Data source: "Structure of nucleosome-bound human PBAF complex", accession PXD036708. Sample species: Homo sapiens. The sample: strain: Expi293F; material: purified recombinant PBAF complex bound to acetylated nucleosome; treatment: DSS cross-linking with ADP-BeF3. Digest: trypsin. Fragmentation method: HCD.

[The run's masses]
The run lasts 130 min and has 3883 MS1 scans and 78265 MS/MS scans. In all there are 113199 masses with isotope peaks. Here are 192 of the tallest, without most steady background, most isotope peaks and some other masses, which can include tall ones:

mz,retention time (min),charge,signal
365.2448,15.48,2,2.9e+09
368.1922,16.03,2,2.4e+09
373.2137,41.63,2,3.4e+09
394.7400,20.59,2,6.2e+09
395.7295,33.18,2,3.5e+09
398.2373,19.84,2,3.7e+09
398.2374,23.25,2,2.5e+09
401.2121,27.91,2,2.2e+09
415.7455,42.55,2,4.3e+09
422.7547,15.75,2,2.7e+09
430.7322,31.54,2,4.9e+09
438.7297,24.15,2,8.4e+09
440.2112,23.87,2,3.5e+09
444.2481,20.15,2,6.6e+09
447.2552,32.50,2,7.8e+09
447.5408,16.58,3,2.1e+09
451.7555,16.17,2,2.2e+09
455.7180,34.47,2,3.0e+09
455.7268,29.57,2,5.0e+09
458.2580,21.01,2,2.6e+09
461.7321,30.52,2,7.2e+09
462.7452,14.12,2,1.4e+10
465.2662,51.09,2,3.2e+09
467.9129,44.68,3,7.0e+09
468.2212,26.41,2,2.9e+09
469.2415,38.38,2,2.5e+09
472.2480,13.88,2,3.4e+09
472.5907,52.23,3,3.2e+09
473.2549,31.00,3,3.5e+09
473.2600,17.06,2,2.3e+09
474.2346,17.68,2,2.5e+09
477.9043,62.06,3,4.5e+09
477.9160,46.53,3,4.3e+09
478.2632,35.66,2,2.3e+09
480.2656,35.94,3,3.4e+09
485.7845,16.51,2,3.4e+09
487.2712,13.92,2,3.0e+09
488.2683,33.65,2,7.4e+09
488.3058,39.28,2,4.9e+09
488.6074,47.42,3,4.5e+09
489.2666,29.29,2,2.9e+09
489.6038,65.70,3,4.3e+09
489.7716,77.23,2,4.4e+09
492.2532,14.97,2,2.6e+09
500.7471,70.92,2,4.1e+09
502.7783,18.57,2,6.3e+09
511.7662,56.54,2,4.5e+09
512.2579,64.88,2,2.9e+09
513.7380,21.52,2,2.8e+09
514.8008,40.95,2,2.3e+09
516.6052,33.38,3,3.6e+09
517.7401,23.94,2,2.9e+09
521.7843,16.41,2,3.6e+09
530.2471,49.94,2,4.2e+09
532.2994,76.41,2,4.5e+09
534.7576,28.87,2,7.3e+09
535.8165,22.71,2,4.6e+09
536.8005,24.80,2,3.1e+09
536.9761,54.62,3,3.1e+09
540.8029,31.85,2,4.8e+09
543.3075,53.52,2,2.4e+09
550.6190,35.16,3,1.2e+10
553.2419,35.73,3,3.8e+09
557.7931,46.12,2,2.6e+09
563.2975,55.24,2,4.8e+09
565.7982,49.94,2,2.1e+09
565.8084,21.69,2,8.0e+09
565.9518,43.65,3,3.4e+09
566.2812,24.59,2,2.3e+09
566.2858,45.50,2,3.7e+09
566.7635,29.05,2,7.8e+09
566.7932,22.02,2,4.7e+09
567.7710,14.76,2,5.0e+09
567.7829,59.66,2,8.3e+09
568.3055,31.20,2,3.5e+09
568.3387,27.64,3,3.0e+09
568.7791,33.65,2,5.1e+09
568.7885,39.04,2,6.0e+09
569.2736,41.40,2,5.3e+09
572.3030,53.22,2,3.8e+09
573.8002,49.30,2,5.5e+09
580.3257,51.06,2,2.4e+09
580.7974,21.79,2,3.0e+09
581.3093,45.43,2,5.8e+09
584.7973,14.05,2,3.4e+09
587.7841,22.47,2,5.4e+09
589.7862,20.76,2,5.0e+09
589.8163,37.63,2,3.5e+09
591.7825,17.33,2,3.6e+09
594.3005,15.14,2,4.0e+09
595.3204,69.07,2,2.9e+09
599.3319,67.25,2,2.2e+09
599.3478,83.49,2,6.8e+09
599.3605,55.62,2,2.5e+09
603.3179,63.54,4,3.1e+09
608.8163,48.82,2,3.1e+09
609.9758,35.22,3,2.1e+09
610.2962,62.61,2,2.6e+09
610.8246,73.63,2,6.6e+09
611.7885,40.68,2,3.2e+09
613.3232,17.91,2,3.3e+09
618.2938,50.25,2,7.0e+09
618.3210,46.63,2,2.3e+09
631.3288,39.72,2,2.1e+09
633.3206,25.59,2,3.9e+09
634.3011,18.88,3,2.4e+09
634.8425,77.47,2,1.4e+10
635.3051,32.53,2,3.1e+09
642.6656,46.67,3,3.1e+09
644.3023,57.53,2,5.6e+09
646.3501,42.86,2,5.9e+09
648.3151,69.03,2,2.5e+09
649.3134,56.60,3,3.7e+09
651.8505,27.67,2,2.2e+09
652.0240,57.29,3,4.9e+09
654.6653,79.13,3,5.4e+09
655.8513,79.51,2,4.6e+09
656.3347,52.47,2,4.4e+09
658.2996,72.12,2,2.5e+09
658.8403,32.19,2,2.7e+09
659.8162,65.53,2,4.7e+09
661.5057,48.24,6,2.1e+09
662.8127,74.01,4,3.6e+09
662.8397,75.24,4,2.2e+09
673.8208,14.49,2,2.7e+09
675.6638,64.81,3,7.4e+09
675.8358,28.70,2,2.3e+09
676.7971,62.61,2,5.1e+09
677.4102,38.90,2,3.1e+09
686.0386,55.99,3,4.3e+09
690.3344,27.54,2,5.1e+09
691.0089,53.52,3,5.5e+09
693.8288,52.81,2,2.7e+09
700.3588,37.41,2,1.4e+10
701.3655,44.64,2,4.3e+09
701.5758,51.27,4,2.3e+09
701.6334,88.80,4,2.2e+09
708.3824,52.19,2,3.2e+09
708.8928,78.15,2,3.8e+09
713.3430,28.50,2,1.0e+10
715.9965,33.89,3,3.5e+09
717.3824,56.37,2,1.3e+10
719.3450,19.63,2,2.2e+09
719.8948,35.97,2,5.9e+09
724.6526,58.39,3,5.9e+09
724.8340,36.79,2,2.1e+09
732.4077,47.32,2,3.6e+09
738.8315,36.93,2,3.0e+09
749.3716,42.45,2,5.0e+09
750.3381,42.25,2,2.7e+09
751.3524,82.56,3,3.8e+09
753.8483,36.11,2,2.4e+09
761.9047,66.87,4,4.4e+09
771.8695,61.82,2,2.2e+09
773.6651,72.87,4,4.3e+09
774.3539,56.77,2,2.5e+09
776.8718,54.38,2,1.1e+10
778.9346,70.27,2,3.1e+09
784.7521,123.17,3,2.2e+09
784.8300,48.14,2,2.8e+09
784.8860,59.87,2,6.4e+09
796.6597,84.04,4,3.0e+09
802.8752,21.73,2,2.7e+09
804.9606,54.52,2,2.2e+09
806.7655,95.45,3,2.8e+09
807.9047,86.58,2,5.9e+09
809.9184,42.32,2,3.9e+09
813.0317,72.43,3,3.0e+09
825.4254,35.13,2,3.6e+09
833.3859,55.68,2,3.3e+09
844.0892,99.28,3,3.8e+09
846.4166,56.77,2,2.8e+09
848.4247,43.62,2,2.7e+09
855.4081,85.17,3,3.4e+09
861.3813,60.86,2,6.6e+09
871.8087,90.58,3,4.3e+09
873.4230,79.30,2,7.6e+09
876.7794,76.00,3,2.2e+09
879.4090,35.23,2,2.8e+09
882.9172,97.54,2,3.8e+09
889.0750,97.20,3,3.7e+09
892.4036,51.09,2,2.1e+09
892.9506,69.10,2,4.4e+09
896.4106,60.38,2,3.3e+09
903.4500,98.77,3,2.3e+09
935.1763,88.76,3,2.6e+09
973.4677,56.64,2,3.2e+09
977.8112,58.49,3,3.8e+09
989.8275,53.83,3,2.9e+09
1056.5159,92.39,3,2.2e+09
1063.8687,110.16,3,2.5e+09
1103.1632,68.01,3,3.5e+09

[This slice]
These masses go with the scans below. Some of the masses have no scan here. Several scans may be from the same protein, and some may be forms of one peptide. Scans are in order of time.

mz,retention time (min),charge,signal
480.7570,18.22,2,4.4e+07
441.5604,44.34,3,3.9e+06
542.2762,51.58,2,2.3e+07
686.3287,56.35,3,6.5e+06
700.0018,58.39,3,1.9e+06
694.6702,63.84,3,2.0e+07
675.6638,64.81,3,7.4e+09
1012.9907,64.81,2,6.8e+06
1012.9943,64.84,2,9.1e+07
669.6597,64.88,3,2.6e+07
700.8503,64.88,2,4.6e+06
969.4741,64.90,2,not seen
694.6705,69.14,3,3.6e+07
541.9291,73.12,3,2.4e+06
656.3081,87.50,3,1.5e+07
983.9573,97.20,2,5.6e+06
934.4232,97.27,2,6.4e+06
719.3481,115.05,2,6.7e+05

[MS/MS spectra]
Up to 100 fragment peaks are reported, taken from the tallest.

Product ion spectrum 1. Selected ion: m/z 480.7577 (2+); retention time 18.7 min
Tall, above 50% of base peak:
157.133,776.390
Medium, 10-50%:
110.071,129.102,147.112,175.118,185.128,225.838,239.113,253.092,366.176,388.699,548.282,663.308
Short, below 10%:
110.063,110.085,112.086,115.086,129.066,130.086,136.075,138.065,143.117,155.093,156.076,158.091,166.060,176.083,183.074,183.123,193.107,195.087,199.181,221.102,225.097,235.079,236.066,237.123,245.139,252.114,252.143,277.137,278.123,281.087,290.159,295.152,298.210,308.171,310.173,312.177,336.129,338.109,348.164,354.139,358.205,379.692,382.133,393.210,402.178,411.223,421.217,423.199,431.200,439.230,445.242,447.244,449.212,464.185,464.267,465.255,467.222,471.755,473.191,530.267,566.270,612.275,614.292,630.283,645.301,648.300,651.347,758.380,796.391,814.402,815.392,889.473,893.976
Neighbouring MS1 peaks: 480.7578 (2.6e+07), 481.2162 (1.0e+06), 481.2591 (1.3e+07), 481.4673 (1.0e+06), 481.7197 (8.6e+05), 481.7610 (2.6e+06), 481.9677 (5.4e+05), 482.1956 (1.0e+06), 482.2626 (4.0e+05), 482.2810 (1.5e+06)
Putative peptide: AILDHTYK
Chance of being right: 99%
Source protein: Actin-like protein 6A (ACTL6A, O96019)
Assignments:
147.112,y1
310.173,y2
411.223,y3
548.282,y4
663.308,y5
776.390,y6
388.699,y6 2+
889.473,y7
445.242,y7 2+
185.128,b2
298.210,b3
651.347,b6
814.402,b7
129.102,y1-H2O
130.086,y1-NH3
393.210,y3-H2O
530.267,y4-H2O
645.301,y5-H2O
758.380,y6-H2O
379.692,y6-H2O 2+
796.391,b7-H2O
157.133,a2
471.755,p-H2O 2+
221.102,int HT-H2O
225.097,int DH-CO
239.113,int HT
253.092,int DH
336.129,int DHT-H2O
354.139,int DHT
366.176,int LDH
402.178,int HTY
467.222,int LDHT
110.071,H immonium
136.075,Y immonium

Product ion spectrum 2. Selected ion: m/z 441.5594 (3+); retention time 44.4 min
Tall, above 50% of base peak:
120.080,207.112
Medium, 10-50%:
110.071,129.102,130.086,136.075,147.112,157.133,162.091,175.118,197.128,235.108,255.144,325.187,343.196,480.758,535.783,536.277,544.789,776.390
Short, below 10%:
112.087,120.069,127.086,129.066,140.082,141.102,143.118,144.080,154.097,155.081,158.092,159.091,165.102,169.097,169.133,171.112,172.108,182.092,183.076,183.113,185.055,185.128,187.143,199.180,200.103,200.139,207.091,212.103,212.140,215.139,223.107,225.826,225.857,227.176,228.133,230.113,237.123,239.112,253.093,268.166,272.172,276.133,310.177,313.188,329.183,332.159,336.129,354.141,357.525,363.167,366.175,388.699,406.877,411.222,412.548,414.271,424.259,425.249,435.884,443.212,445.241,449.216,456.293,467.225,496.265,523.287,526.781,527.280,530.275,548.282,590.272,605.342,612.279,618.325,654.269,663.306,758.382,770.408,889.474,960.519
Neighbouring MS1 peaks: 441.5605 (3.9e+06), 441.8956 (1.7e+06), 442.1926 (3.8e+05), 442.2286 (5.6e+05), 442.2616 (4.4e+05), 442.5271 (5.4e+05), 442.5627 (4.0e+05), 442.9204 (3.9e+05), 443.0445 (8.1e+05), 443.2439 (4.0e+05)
Relative to scan 1, this peptide measures about 362.16 Da heavier. Shared peaks include that scan's y2, y3, y4, y5, y6, y6 2+, y7 and y7 2+.
Putative peptide: SFQAILDHTYK
Chance of being right: 99%
Source protein: Actin-like protein 6A (ACTL6A, O96019)
Assignments:
147.112,y1
310.177,y2
411.222,y3
548.282,y4
663.306,y5
332.159,y5 2+
776.390,y6
388.699,y6 2+
889.474,y7
445.241,y7 2+
960.519,y8
480.758,y8 2+
544.789,y9 2+
618.325,y10 2+
412.548,y10 3+
235.108,b2
363.167,b3
129.102,y1-H2O
130.086,y1-NH3
530.275,y4-H2O
535.783,y9-H2O 2+
536.277,y9-NH3 2+
758.382,b7-NH3
207.112,a2
435.884,p-NH3 3+
157.133,int AI-CO
172.108,int QA-CO
185.128,int AI
199.180,int IL-CO
200.103,int QA
227.176,int IL
239.112,int HT
253.093,int DH
276.133,int FQ
313.188,int QAI
336.129,int DHT-H2O
354.141,int DHT
366.175,int LDH
467.225,int LDHT
110.071,H immonium
120.080,F immonium
136.075,Y immonium

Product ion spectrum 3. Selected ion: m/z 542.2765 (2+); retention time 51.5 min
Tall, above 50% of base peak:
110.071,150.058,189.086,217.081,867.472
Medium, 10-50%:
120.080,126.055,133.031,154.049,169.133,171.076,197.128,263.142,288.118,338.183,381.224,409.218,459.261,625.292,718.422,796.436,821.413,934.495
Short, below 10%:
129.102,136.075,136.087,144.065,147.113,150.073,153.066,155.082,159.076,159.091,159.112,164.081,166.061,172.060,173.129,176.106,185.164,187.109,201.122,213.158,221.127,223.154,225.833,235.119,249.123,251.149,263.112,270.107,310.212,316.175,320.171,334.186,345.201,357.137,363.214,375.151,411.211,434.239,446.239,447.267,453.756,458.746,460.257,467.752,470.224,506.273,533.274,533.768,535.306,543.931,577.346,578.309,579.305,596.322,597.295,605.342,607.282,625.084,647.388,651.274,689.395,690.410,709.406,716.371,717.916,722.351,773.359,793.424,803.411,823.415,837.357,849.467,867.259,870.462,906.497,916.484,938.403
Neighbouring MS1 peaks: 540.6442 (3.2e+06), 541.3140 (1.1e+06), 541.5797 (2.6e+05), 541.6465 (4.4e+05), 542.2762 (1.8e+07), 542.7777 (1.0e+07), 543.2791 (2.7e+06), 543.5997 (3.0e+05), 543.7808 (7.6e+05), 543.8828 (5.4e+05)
Putative peptide: SEASLHPVLM
Chance of being right: 99%
Source protein: Actin-like protein 6A (ACTL6A, O96019)
Assignments:
150.058,y1
263.142,y2
459.261,y4
596.322,y5
709.406,y6
796.436,y7
867.472,y8
434.239,y8 2+
217.081,b2
288.118,b3
375.151,b4
625.292,b6
722.351,b7
821.413,b8
411.211,b8 2+
934.495,b9
467.752,b9 2+
849.467,y8-H2O
270.107,b3-H2O
357.137,b4-H2O
470.224,b5-H2O
607.282,b6-H2O
803.411,b8-H2O
916.484,b9-H2O
458.746,b9-H2O 2+
189.086,a2
597.295,a6
906.497,a9
533.274,p-H2O 2+
533.768,p-NH3 2+
159.076,int AS
169.133,int PV-CO
173.129,int SL-CO
185.164,int VL-CO
197.128,int PV
201.122,int SL
213.158,int VL
223.154,int LH-CO
235.119,int HP
251.149,int LH
310.212,int PVL
320.171,int SLH-H2O
334.186,int HPV
338.183,int SLH
409.218,int ASLH
447.267,int LHPV
110.071,H immonium

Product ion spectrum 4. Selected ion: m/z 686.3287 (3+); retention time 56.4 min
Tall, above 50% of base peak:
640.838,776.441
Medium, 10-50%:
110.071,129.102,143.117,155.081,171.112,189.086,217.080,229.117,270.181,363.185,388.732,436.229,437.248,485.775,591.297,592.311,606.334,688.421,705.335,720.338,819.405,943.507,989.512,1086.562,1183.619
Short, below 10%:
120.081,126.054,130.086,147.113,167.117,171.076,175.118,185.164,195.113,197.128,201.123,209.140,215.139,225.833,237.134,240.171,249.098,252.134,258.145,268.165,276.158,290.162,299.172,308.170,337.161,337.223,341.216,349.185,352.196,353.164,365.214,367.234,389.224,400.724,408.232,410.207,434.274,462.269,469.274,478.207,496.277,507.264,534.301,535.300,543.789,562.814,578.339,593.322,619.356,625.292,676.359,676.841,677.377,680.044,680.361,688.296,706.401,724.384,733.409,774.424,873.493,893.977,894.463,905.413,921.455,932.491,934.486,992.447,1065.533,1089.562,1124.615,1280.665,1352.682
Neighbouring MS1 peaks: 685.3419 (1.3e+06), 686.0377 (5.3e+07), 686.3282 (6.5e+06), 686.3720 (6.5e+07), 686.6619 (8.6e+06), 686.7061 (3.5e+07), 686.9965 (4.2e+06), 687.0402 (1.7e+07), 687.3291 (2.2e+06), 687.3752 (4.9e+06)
Putative peptide: unidentified

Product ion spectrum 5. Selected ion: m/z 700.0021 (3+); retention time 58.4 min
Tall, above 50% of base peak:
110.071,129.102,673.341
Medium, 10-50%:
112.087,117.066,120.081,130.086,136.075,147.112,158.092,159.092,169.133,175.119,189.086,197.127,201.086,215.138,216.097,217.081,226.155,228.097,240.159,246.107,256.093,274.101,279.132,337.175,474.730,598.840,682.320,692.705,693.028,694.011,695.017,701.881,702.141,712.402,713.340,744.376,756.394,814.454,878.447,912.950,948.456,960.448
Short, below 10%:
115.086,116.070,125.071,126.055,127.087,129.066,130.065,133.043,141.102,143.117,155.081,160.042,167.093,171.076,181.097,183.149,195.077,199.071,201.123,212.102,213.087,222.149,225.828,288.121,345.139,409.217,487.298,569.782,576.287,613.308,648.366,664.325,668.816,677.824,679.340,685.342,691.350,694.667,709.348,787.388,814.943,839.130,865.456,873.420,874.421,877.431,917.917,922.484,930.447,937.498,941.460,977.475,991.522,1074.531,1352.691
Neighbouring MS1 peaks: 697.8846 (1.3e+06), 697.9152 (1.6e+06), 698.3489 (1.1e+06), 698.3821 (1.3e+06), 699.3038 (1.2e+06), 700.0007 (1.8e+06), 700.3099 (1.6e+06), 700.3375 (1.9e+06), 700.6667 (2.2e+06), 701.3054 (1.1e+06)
Putative peptide: [Carbamidomethyl]-SEASLHPVLM[Oxidation]SEAPWNTR
Chance of being right: 85%
Source protein: Actin-like protein 6A (ACTL6A, O96019)
Assignments:
175.119,y1
576.287,y4
673.341,y5
337.175,y5 2+
744.376,y6
873.420,y7
960.448,y8
877.431,y15 2+
912.950,y16 2+
977.475,y17 2+
274.101,b2
345.139,b3
682.320,b6
878.447,b8
991.522,b9
569.782,b10 2+
613.308,b11 2+
677.824,b12 2+
713.340,b13 2+
158.092,y1-NH3
1352.691,y12-CH4SO
256.093,b2-H2O
668.816,b12-H2O 2+
117.066,a1
246.107,a2
694.011,p-H2O 3+
288.121,int EAS
409.217,int ASLH
110.071,H immonium
112.087,R-NH3 immonium
159.092,W immonium

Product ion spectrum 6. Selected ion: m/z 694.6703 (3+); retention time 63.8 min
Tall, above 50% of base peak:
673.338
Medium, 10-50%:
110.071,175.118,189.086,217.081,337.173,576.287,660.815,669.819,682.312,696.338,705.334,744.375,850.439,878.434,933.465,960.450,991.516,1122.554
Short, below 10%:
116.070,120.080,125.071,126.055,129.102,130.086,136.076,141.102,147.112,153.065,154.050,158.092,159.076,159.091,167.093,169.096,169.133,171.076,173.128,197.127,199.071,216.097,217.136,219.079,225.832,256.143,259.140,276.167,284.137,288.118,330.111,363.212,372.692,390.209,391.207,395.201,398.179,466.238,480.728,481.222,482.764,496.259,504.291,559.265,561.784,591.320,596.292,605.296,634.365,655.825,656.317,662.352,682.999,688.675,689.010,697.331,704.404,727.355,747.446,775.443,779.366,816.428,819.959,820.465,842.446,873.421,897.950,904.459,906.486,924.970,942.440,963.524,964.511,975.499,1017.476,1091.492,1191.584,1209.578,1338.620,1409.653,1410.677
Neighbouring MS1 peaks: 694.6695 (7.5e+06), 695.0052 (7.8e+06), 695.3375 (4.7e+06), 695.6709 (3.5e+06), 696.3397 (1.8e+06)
Against scan 5, the neutral mass is about 16.00 Da lighter. Shared peaks include scan 5's b9, y1, y4, y5, y5 2+, y6, y7 and y8. Moved by the same mass, divided by the ion's charge: scan 5's b10 2+ to 561.784, b11 2+ to 605.296, b12 2+ to 669.819, b13 2+ to 705.334.
Putative peptide: SEASLH[Carbamidomethyl]PVLMSEAPWNTR
Chance of being right: 70%
Source protein: Actin-like protein 6A (ACTL6A, O96019), if the peptide is right
Assignments:
175.118,y1
276.167,y2
390.209,y3
576.287,y4
673.338,y5
337.173,y5 2+
744.375,y6
372.692,y6 2+
873.421,y7
960.450,y8
480.728,y8 2+
1091.492,y9
897.950,y15 2+
933.465,y16 2+
217.081,b2
288.118,b3
682.312,b6
779.366,b7
878.434,b8
991.516,b9
496.259,b9 2+
1122.554,b10
561.784,b10 2+
1209.578,b11
605.296,b11 2+
1338.620,b12
669.819,b12 2+
705.334,b13 2+
158.092,y1-NH3
259.140,y2-NH3
559.265,y4-NH3
656.317,y5-NH3
727.355,y6-NH3
942.440,y8-H2O
199.071,b2-H2O
1191.584,b11-H2O
596.292,b11-H2O 2+
660.815,b12-H2O 2+
696.338,b13-H2O 2+
189.086,a2
850.439,a8
963.524,a9
141.102,int AP-CO
159.076,int AS
169.096,int AP
169.133,int PV-CO
197.127,int PV
216.097,int NT
219.079,int MS
256.143,int PW-CO
284.137,int PW
391.207,int H[Carbamidomethyl]PV
395.201,int SLH[Carbamidomethyl]
398.179,int PWN
466.238,int ASLH[Carbamidomethyl]
504.291,int LH[Carbamidomethyl]PV
110.071,H immonium
159.091,W immonium

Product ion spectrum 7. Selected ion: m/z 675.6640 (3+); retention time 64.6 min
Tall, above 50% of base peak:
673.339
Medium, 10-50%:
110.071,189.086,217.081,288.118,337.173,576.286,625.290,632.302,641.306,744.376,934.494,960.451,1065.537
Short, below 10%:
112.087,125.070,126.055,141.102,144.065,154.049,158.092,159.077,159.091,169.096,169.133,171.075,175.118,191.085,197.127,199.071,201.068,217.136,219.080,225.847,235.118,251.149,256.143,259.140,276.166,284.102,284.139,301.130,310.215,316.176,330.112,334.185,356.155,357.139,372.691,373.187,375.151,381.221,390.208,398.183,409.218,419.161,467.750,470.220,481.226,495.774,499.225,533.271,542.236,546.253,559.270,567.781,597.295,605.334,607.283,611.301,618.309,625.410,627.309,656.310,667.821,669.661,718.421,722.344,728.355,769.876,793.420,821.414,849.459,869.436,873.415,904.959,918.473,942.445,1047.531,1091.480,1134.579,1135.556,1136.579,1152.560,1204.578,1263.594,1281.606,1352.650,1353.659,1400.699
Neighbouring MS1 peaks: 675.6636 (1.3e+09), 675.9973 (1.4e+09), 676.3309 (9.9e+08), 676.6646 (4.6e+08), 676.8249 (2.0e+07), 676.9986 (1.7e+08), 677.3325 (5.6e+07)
Compared with scan 5, the neutral mass is about 73.01 Da lighter. Recurring here: scan 5's y1, y4, y5, y5 2+, y6, y7 and y8. Moved by the same mass, divided by the ion's charge: that scan's b10 2+ to 533.271, b12 2+ to 641.306.
Putative peptide: SEASLHPVLMSEAPWNTR
Chance of being right: 99%
Source protein: Actin-like protein 6A (ACTL6A, O96019)
Assignments:
175.118,y1
276.166,y2
390.208,y3
576.286,y4
673.339,y5
337.173,y5 2+
744.376,y6
372.691,y6 2+
873.415,y7
960.451,y8
1091.480,y9
546.253,y9 2+
1204.578,y10
1400.699,y12
869.436,y15 2+
904.959,y16 2+
217.081,b2
288.118,b3
375.151,b4
625.290,b6
722.344,b7
821.414,b8
934.494,b9
467.750,b9 2+
1065.537,b10
533.271,b10 2+
1152.560,b11
1281.606,b12
641.306,b12 2+
1352.650,b13
158.092,y1-NH3
259.140,y2-NH3
373.187,y3-NH3
656.310,y5-NH3
942.445,y8-H2O
199.071,b2-H2O
357.139,b4-H2O
470.220,b5-H2O
607.283,b6-H2O
1047.531,b10-H2O
567.781,b11-H2O 2+
1263.594,b12-H2O
632.302,b12-H2O 2+
667.821,b13-H2O 2+
189.086,a2
597.295,a6
793.420,a8
669.661,p-H2O 3+
141.102,int AP-CO
159.077,int AS
169.096,int AP
169.133,int PV-CO
191.085,int MS-CO
197.127,int PV
201.068,int MS-H2O
219.080,int MS
235.118,int HP
251.149,int LH
256.143,int PW-CO
284.139,int PW
301.130,int WN
334.185,int HPV
398.183,int PWN
409.218,int ASLH
419.161,int MSEA
499.225,int PWNT
110.071,H immonium
112.087,R-NH3 immonium
159.091,W immonium
1353.659,b13 iso1

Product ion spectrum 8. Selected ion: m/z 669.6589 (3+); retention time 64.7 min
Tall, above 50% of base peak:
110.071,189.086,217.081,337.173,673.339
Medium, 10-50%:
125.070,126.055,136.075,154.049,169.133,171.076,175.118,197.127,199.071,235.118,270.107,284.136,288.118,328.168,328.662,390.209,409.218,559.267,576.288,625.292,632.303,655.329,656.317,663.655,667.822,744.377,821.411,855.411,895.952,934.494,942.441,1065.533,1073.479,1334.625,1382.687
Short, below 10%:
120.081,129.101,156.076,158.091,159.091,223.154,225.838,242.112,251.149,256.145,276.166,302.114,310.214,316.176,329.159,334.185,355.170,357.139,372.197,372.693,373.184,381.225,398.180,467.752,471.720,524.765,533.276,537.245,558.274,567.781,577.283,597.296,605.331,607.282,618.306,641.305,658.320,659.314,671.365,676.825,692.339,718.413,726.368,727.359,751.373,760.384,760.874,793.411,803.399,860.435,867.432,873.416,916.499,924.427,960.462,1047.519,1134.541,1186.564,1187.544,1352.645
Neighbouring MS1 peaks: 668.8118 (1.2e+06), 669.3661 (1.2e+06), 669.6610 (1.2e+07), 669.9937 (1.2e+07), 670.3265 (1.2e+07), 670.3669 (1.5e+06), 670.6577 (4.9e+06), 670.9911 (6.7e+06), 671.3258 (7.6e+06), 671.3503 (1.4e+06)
Compared with scan 7, the neutral mass is about 18.02 Da lighter. Recurring here: scan 7's y2, y3, y4, y5, y5 2+, y6, y6 2+ and y7. Shifted by that mass, divided by the ion's charge: scan 7's b12 2+ to 632.303, b13 to 1334.625, y8 to 942.441, y9 to 1073.479, y9 2+ to 537.245.
Putative peptide: SEASLHPVLMS[Dehydrated]EAPWNTR
Chance of being right: 85%
Source protein: Actin-like protein 6A (ACTL6A, O96019)
Assignments:
175.118,y1
276.166,y2
390.209,y3
576.288,y4
673.339,y5
337.173,y5 2+
744.377,y6
372.693,y6 2+
873.416,y7
942.441,y8
471.720,y8 2+
1073.479,y9
537.245,y9 2+
1186.564,y10
1382.687,y12
860.435,y15 2+
895.952,y16 2+
217.081,b2
288.118,b3
625.292,b6
821.411,b8
934.494,b9
467.752,b9 2+
1065.533,b10
533.276,b10 2+
567.781,b11 2+
632.303,b12 2+
1334.625,b13
667.822,b13 2+
158.091,y1-NH3
372.197,y3-H2O
373.184,y3-NH3
558.274,y4-H2O
655.329,y5-H2O
656.317,y5-NH3
328.168,y5-H2O 2+
328.662,y5-NH3 2+
726.368,y6-H2O
855.411,y7-H2O
924.427,y8-H2O
751.373,y13-H2O 2+
199.071,b2-H2O
270.107,b3-H2O
357.139,b4-H2O
607.282,b6-H2O
803.399,b8-H2O
1047.519,b10-H2O
189.086,a2
597.296,a6
663.655,p-H2O 3+
169.133,int PV-CO
197.127,int PV
223.154,int LH-CO
235.118,int HP
251.149,int LH
256.145,int PW-CO
284.136,int PW
310.214,int PVL
334.185,int HPV
398.180,int PWN
409.218,int ASLH
110.071,H immonium
159.091,W immonium

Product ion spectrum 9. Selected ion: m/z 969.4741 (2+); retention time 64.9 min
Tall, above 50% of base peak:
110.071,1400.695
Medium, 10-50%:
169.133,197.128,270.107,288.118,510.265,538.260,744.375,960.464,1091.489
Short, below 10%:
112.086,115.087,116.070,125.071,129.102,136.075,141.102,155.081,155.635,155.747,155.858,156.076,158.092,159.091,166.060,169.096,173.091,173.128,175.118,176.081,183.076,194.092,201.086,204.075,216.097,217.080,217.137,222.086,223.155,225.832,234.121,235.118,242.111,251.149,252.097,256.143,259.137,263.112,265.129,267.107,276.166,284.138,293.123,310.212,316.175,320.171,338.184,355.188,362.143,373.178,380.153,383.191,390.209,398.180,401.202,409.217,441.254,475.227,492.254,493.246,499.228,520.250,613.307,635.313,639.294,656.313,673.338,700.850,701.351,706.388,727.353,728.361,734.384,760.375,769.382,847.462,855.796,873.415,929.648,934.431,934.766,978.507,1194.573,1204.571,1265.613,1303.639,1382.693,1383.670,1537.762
Compared with scan 7, the neutral mass is about 87.04 Da lighter. Recurring here: scan 7's y2, y3, y5, y6, y7, y9, y10 and y12. Shifted by that mass: that scan's b3 to 201.086 (b2 here), b4 to 288.118 (b3 here), b6 to 538.260 (b5 here), b7 to 635.313 (b6 here), b8 to 734.384 (b7 here).
Putative peptide: EASLHPVLMSEAPWNTR
Chance of being right: 99%
Source protein: Actin-like protein 6A (ACTL6A, O96019)
Assignments:
175.118,y1
276.166,y2
390.209,y3
673.338,y5
744.375,y6
873.415,y7
1091.489,y9
1204.571,y10
1303.639,y11
1400.695,y12
700.850,y12 2+
1537.762,y13
769.382,y13 2+
201.086,b2
288.118,b3
401.202,b4
538.260,b5
635.313,b6
734.384,b7
847.462,b8
978.507,b9
1194.573,b11
1265.613,b12
158.092,y1-NH3
259.137,y2-NH3
373.178,y3-NH3
656.313,y5-NH3
727.353,y6-NH3
1382.693,y12-H2O
1383.670,y12-NH3
760.375,y13-H2O 2+
183.076,b2-H2O
270.107,b3-H2O
383.191,b4-H2O
520.250,b5-H2O
173.091,a2
510.265,a5
706.388,a7
141.102,int AP-CO
169.096,int AP
169.133,int PV-CO
197.128,int PV
216.097,int NT
217.080,int SE
223.155,int LH-CO
235.118,int HP
251.149,int LH
256.143,int PW-CO
284.138,int PW
310.212,int PVL
398.180,int PWN
409.217,int ASLH
441.254,int PVLM
499.228,int PWNT
110.071,H immonium
112.086,R-NH3 immonium
159.091,W immonium
701.351,y12 2+ iso1

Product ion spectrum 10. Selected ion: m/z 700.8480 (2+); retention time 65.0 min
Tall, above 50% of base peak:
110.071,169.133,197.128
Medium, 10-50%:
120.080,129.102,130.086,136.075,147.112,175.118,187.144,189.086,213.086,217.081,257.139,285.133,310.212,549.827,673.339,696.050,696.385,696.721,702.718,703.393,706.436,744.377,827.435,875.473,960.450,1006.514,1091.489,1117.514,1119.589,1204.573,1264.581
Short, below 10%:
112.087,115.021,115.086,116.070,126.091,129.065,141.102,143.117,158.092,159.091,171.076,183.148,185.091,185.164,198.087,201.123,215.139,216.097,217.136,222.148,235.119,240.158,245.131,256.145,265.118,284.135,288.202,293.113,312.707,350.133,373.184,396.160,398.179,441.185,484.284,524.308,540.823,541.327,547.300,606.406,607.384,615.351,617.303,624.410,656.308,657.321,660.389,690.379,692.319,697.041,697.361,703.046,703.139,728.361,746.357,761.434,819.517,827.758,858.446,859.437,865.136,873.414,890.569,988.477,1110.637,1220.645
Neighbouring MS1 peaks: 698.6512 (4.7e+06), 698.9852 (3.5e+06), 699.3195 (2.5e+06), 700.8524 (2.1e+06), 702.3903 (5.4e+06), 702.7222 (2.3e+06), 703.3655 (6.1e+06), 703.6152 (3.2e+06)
Against scan 9, this peptide measures about 537.25 Da lighter. Shared peaks include that scan's y1, y5, y6, y7, y9 and y10. Moved by the same mass: that scan's b7 to 197.128 (b2 here), b8 to 310.212 (b3 here), b11 to 657.321 (b6 here), b12 to 728.361 (b7 here).
Putative peptide: PVLMSEAPWNTR
Chance of being right: 99%
Source protein: Actin-like protein 6A (ACTL6A, O96019) (or a close relative)
Assignments:
175.118,y1
673.339,y5
744.377,y6
873.414,y7
960.450,y8
1091.489,y9
1204.573,y10
197.128,b2
310.212,b3
657.321,b6
728.361,b7
158.092,y1-NH3
373.184,y3-NH3
656.308,y5-NH3
169.133,a2
398.179,int PWN
112.087,R-NH3 immonium
159.091,W immonium

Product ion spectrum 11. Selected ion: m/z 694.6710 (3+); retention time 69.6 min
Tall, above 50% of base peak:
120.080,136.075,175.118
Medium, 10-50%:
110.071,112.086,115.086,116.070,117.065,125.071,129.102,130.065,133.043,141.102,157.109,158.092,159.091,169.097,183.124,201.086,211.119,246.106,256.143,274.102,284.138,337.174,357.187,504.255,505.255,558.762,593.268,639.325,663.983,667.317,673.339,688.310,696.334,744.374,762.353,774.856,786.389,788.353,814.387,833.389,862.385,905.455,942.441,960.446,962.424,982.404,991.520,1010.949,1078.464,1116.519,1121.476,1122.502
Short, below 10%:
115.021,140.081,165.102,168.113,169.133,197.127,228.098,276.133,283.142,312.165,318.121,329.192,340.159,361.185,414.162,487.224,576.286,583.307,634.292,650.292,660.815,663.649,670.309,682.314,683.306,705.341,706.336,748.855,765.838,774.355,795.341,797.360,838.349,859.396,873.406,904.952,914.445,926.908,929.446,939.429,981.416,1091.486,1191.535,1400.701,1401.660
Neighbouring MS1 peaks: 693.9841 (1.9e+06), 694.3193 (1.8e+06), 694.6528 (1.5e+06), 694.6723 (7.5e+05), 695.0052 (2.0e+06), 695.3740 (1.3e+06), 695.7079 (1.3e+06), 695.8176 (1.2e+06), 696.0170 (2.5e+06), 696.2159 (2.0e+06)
Against scan 7, the neutral mass is about 57.02 Da heavier. Shared peaks include that scan's y5, y5 2+, y6, y7, y8, y9, y12 and y16 2+. Shifted by that mass: that scan's b2 to 274.102, b6 to 682.314, b9 to 991.520.
Putative peptide: [Carbamidomethyl]-SEASLHPVLMSEAPWNTR
Chance of being right: 65%
Other contenders: SE[Carbamidomethyl]ASLHPVLMSEAPWNTR (prob. 5%)
The peaks do not settle the modification site.
Source protein: Actin-like protein 6A (ACTL6A, O96019), if the peptide is right
Assignments (first sequence):
175.118,y1
576.286,y4
673.339,y5
337.174,y5 2+
744.374,y6
873.406,y7
960.446,y8
1091.486,y9
1400.701,y12
904.952,y16 2+
274.102,b2
682.314,b6
991.520,b9
705.341,b13 2+
157.109,y1-H2O
158.092,y1-NH3
942.441,y8-H2O
414.162,b4-H2O
660.815,b12-H2O 2+
696.334,b13-H2O 2+
117.065,a1
246.106,a2
110.071,H immonium
112.086,R-NH3 immonium
159.091,W immonium
905.455,y16 2+ iso1

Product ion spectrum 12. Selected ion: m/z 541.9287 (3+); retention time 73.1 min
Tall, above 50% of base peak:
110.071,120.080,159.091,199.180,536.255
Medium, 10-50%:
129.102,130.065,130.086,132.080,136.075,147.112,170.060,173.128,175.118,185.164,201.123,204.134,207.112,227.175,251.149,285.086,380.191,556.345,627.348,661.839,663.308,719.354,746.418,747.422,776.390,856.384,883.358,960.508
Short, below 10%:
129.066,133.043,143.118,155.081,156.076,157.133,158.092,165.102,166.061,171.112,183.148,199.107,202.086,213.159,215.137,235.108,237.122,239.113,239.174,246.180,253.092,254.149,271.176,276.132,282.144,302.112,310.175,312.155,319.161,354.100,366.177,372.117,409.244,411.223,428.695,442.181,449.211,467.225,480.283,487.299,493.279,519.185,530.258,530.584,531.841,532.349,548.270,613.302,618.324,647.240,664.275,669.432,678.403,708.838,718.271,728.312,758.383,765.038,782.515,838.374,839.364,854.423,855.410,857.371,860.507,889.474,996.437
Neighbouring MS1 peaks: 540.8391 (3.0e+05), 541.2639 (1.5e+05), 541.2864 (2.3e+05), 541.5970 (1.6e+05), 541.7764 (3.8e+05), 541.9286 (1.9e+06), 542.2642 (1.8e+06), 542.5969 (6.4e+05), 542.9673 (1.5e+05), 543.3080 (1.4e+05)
Against scan 2, this peptide measures about 301.11 Da heavier. Recurring here: scan 2's y1, y2, y3, y5, y6, y7, y8 and y10 2+. Shifted by that mass: that scan's b3 to 664.275 (b5 here).
Putative peptide: WDSFQAILDHTYK
Chance of being right: 99%
Source protein: Actin-like protein 6A (ACTL6A, O96019)
Assignments:
147.112,y1
310.175,y2
411.223,y3
663.308,y5
776.390,y6
889.474,y7
960.508,y8
618.324,y10 2+
661.839,y11 2+
719.354,y12 2+
302.112,b2
664.275,b5
129.102,y1-H2O
130.086,y1-NH3
758.383,y6-H2O
647.240,b5-NH3
536.255,p-NH3 3+
199.180,int IL-CO
207.112,int SF-CO
227.175,int IL
235.108,int SF
239.113,int HT
253.092,int DH
276.132,int FQ
366.177,int LDH
467.225,int LDHT
110.071,H immonium
120.080,F immonium
136.075,Y immonium
159.091,W immonium

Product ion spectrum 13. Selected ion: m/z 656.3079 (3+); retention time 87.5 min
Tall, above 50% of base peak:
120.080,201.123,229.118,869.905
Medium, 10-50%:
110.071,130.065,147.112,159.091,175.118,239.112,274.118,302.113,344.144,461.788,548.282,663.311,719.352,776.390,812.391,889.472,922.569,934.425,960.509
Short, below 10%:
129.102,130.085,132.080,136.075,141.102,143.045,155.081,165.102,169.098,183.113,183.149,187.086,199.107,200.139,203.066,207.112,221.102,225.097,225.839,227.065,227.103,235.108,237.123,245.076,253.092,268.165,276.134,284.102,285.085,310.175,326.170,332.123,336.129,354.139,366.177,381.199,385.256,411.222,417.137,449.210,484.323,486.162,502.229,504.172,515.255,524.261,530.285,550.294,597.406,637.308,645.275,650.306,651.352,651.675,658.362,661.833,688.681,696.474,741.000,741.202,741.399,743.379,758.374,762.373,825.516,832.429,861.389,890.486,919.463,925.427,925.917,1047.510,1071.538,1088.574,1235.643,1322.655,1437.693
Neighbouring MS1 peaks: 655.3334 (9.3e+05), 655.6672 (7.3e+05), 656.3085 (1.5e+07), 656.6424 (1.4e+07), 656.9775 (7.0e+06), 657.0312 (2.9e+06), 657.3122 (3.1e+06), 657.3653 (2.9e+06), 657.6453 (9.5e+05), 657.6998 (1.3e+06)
Relative to scan 12, the neutral mass is about 343.14 Da heavier. Shared peaks include scan 12's y2, y3, y5, y6, y7, y8, y11 2+ and y12 2+.
Putative peptide: VEDWDSFQAILDHTYK
Chance of being right: 99%
Source protein: Actin-like protein 6A (ACTL6A, O96019)
Assignments:
147.112,y1
310.175,y2
411.222,y3
548.282,y4
663.311,y5
776.390,y6
889.472,y7
960.509,y8
1088.574,y9
1235.643,y10
1322.655,y11
661.833,y11 2+
1437.693,y12
719.352,y12 2+
812.391,y13 2+
869.905,y14 2+
934.425,y15 2+
229.118,b2
344.144,b3
129.102,y1-H2O
130.085,y1-NH3
758.374,y6-H2O
1071.538,y9-NH3
861.389,y14-NH3 2+
925.427,y15-H2O 2+
925.917,y15-NH3 2+
201.123,a2
650.306,p-H2O 3+
203.066,int DS
207.112,int SF-CO
221.102,int HT-H2O
225.097,int DH-CO
227.065,int ED-H2O
235.108,int SF
239.112,int HT
245.076,int ED
253.092,int DH
274.118,int DW-CO
276.134,int FQ
302.113,int DW
336.129,int DHT-H2O
354.139,int DHT
366.177,int LDH
417.137,int DWD
504.172,int DWDS
110.071,H immonium
120.080,F immonium
136.075,Y immonium
159.091,W immonium

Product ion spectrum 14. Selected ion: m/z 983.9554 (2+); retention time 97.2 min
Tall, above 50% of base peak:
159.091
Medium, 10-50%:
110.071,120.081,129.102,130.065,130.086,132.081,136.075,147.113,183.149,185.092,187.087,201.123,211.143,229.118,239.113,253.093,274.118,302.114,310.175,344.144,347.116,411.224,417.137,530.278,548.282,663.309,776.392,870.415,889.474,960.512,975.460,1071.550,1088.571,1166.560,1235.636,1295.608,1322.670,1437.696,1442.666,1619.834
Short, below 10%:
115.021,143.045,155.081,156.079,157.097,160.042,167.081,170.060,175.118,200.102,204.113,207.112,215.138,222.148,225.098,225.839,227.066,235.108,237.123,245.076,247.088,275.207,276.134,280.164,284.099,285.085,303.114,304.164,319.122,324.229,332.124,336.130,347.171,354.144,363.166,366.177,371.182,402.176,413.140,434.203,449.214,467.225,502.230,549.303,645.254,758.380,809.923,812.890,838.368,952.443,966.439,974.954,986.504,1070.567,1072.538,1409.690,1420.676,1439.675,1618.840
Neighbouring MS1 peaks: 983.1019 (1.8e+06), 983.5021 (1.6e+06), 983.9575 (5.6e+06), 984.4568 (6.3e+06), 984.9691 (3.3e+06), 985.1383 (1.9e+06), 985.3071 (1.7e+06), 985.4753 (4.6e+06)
The same neutral mass as scan 13, in a different charge state, but 10 min later. Recurring here: that scan's y5, y6, y7, y8, y9, y10, y11 and y12.
Putative peptide: VEDWDSFQAILDHTYK
Chance of being right: 99%
Source protein: Actin-like protein 6A (ACTL6A, O96019)
Assignments:
147.113,y1
310.175,y2
411.224,y3
548.282,y4
663.309,y5
776.392,y6
889.474,y7
960.512,y8
1088.571,y9
1235.636,y10
1322.670,y11
1437.696,y12
229.118,b2
344.144,b3
645.254,b5
129.102,y1-H2O
130.086,y1-NH3
758.380,y6-H2O
1070.567,y9-H2O
1071.550,y9-NH3
1420.676,y12-NH3
201.123,a2
974.954,p-H2O 2+
200.102,int QA
207.112,int SF-CO
225.098,int DH-CO
227.066,int ED-H2O
235.108,int SF
239.113,int HT
245.076,int ED
253.093,int DH
274.118,int DW-CO
276.134,int FQ
302.114,int DW
347.171,int FQA
363.166,int SFQ
366.177,int LDH
402.176,int HTY
417.137,int DWD
434.203,int SFQA
467.225,int LDHT
110.071,H immonium
120.081,F immonium
136.075,Y immonium
159.091,W immonium
975.460,p-H2O 2+ iso1

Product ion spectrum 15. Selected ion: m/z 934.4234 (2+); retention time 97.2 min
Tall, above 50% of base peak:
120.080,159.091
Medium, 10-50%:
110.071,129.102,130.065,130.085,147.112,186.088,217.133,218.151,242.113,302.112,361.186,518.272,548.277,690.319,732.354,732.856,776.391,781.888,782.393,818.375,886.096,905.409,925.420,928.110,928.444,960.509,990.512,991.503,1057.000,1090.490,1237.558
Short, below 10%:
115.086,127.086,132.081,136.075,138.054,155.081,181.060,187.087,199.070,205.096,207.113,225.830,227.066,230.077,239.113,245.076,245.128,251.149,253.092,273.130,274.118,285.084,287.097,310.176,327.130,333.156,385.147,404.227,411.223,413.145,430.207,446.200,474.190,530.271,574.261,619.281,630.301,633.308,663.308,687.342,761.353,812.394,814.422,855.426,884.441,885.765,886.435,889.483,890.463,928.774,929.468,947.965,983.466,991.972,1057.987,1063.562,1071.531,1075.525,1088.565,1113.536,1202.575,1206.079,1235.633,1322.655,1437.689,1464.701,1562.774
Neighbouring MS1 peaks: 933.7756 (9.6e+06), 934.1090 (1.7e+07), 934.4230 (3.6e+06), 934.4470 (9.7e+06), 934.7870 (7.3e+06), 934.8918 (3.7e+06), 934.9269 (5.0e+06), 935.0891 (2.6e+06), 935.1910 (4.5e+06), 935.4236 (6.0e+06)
Against scan 14, this peptide measures about 99.06 Da lighter. Recurring here: that scan's y5, y6, y7, y8, y9, y10, y11 and y12. Shifted by that mass: that scan's b3 to 245.076 (b2 here).
Putative peptide: EDWDSFQAILDHTYK
Chance of being right: 99%
Source protein: Actin-like protein 6A (ACTL6A, O96019)
Assignments:
147.112,y1
310.176,y2
411.223,y3
548.277,y4
663.308,y5
776.391,y6
889.483,y7
960.509,y8
1088.565,y9
1235.633,y10
1322.655,y11
1437.689,y12
812.394,y13 2+
245.076,b2
129.102,y1-H2O
130.085,y1-NH3
530.271,y4-H2O
1071.531,y9-NH3
227.066,b2-H2O
413.145,b3-H2O
925.420,p-H2O 2+
110.071,H immonium
120.080,F immonium
136.075,Y immonium
159.091,W immonium

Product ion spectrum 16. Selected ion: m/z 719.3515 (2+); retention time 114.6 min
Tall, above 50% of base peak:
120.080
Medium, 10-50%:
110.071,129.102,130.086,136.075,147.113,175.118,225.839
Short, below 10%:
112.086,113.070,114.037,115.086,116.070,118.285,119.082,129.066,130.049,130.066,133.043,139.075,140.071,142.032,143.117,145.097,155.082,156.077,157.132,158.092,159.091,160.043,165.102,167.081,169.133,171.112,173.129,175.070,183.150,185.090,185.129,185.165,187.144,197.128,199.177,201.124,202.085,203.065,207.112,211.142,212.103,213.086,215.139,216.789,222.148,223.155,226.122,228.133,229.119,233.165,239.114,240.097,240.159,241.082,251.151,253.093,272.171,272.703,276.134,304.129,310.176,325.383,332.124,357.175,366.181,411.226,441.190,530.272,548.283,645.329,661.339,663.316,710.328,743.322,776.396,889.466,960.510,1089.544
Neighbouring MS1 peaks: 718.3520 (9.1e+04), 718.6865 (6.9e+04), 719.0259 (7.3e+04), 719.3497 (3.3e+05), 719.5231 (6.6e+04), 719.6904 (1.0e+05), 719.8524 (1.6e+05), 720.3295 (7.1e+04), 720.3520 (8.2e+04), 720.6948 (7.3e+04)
Compared with scan 2, this peptide measures about 115.03 Da heavier. Recurring here: scan 2's y1, y2, y3, y4, y5, y6, y7 and y8.
Putative peptide: DSFQAILDHTYK
Chance of being right: 99%
Source protein: Actin-like protein 6A (ACTL6A, O96019)
Assignments:
147.113,y1
310.176,y2
411.226,y3
548.283,y4
663.316,y5
776.396,y6
889.466,y7
960.510,y8
203.065,b2
129.102,y1-H2O
130.086,y1-NH3
530.272,y4-H2O
332.124,b3-H2O
175.070,a2
157.132,int AI-CO
185.129,int AI
201.124,int LD-CO
229.119,int LD
239.114,int HT
253.093,int DH
276.134,int FQ
110.071,H immonium
120.080,F immonium
136.075,Y immonium

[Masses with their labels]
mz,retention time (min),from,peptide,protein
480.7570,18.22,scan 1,AILDHTYK,ACTL6A
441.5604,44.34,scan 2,SFQAILDHTYK,ACTL6A
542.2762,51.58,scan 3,SEASLHPVLM,ACTL6A
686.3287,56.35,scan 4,unknown,-
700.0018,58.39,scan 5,[Carbamidomethyl]-SEASLHPVLM[Oxidation]SEAPWNTR,ACTL6A
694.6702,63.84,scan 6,SEASLH[Carbamidomethyl]PVLMSEAPWNTR (uncertain),"ACTL6A, if the peptide is right"
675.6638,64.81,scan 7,SEASLHPVLMSEAPWNTR,ACTL6A
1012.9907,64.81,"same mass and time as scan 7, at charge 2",SEASLHPVLMSEAPWNTR,ACTL6A
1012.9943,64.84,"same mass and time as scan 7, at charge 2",SEASLHPVLMSEAPWNTR,ACTL6A
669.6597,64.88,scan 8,SEASLHPVLMS[Dehydrated]EAPWNTR,ACTL6A
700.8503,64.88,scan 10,PVLMSEAPWNTR,ACTL6A (or a close relative)
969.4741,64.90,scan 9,EASLHPVLMSEAPWNTR,ACTL6A
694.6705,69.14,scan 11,[Carbamidomethyl]-SEASLHPVLMSEAPWNTR (uncertain),"ACTL6A, if the peptide is right"
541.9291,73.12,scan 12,WDSFQAILDHTYK,ACTL6A
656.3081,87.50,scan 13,VEDWDSFQAILDHTYK,ACTL6A
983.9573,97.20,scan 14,VEDWDSFQAILDHTYK,ACTL6A
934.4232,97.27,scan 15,EDWDSFQAILDHTYK,ACTL6A
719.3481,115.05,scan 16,DSFQAILDHTYK,ACTL6A

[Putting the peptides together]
- Scans 1, 2, 3, 5, 7, 8, 9, 10, 12, 13, 14, 15 and 16: 10 peptides of Actin-like protein 6A (ACTL6A, O96019). These scans cover residues 93-108 and 113-130 of its 429 residues. 1 of the peptides could also come from a close relative. Scans 6 and 11 may belong here too.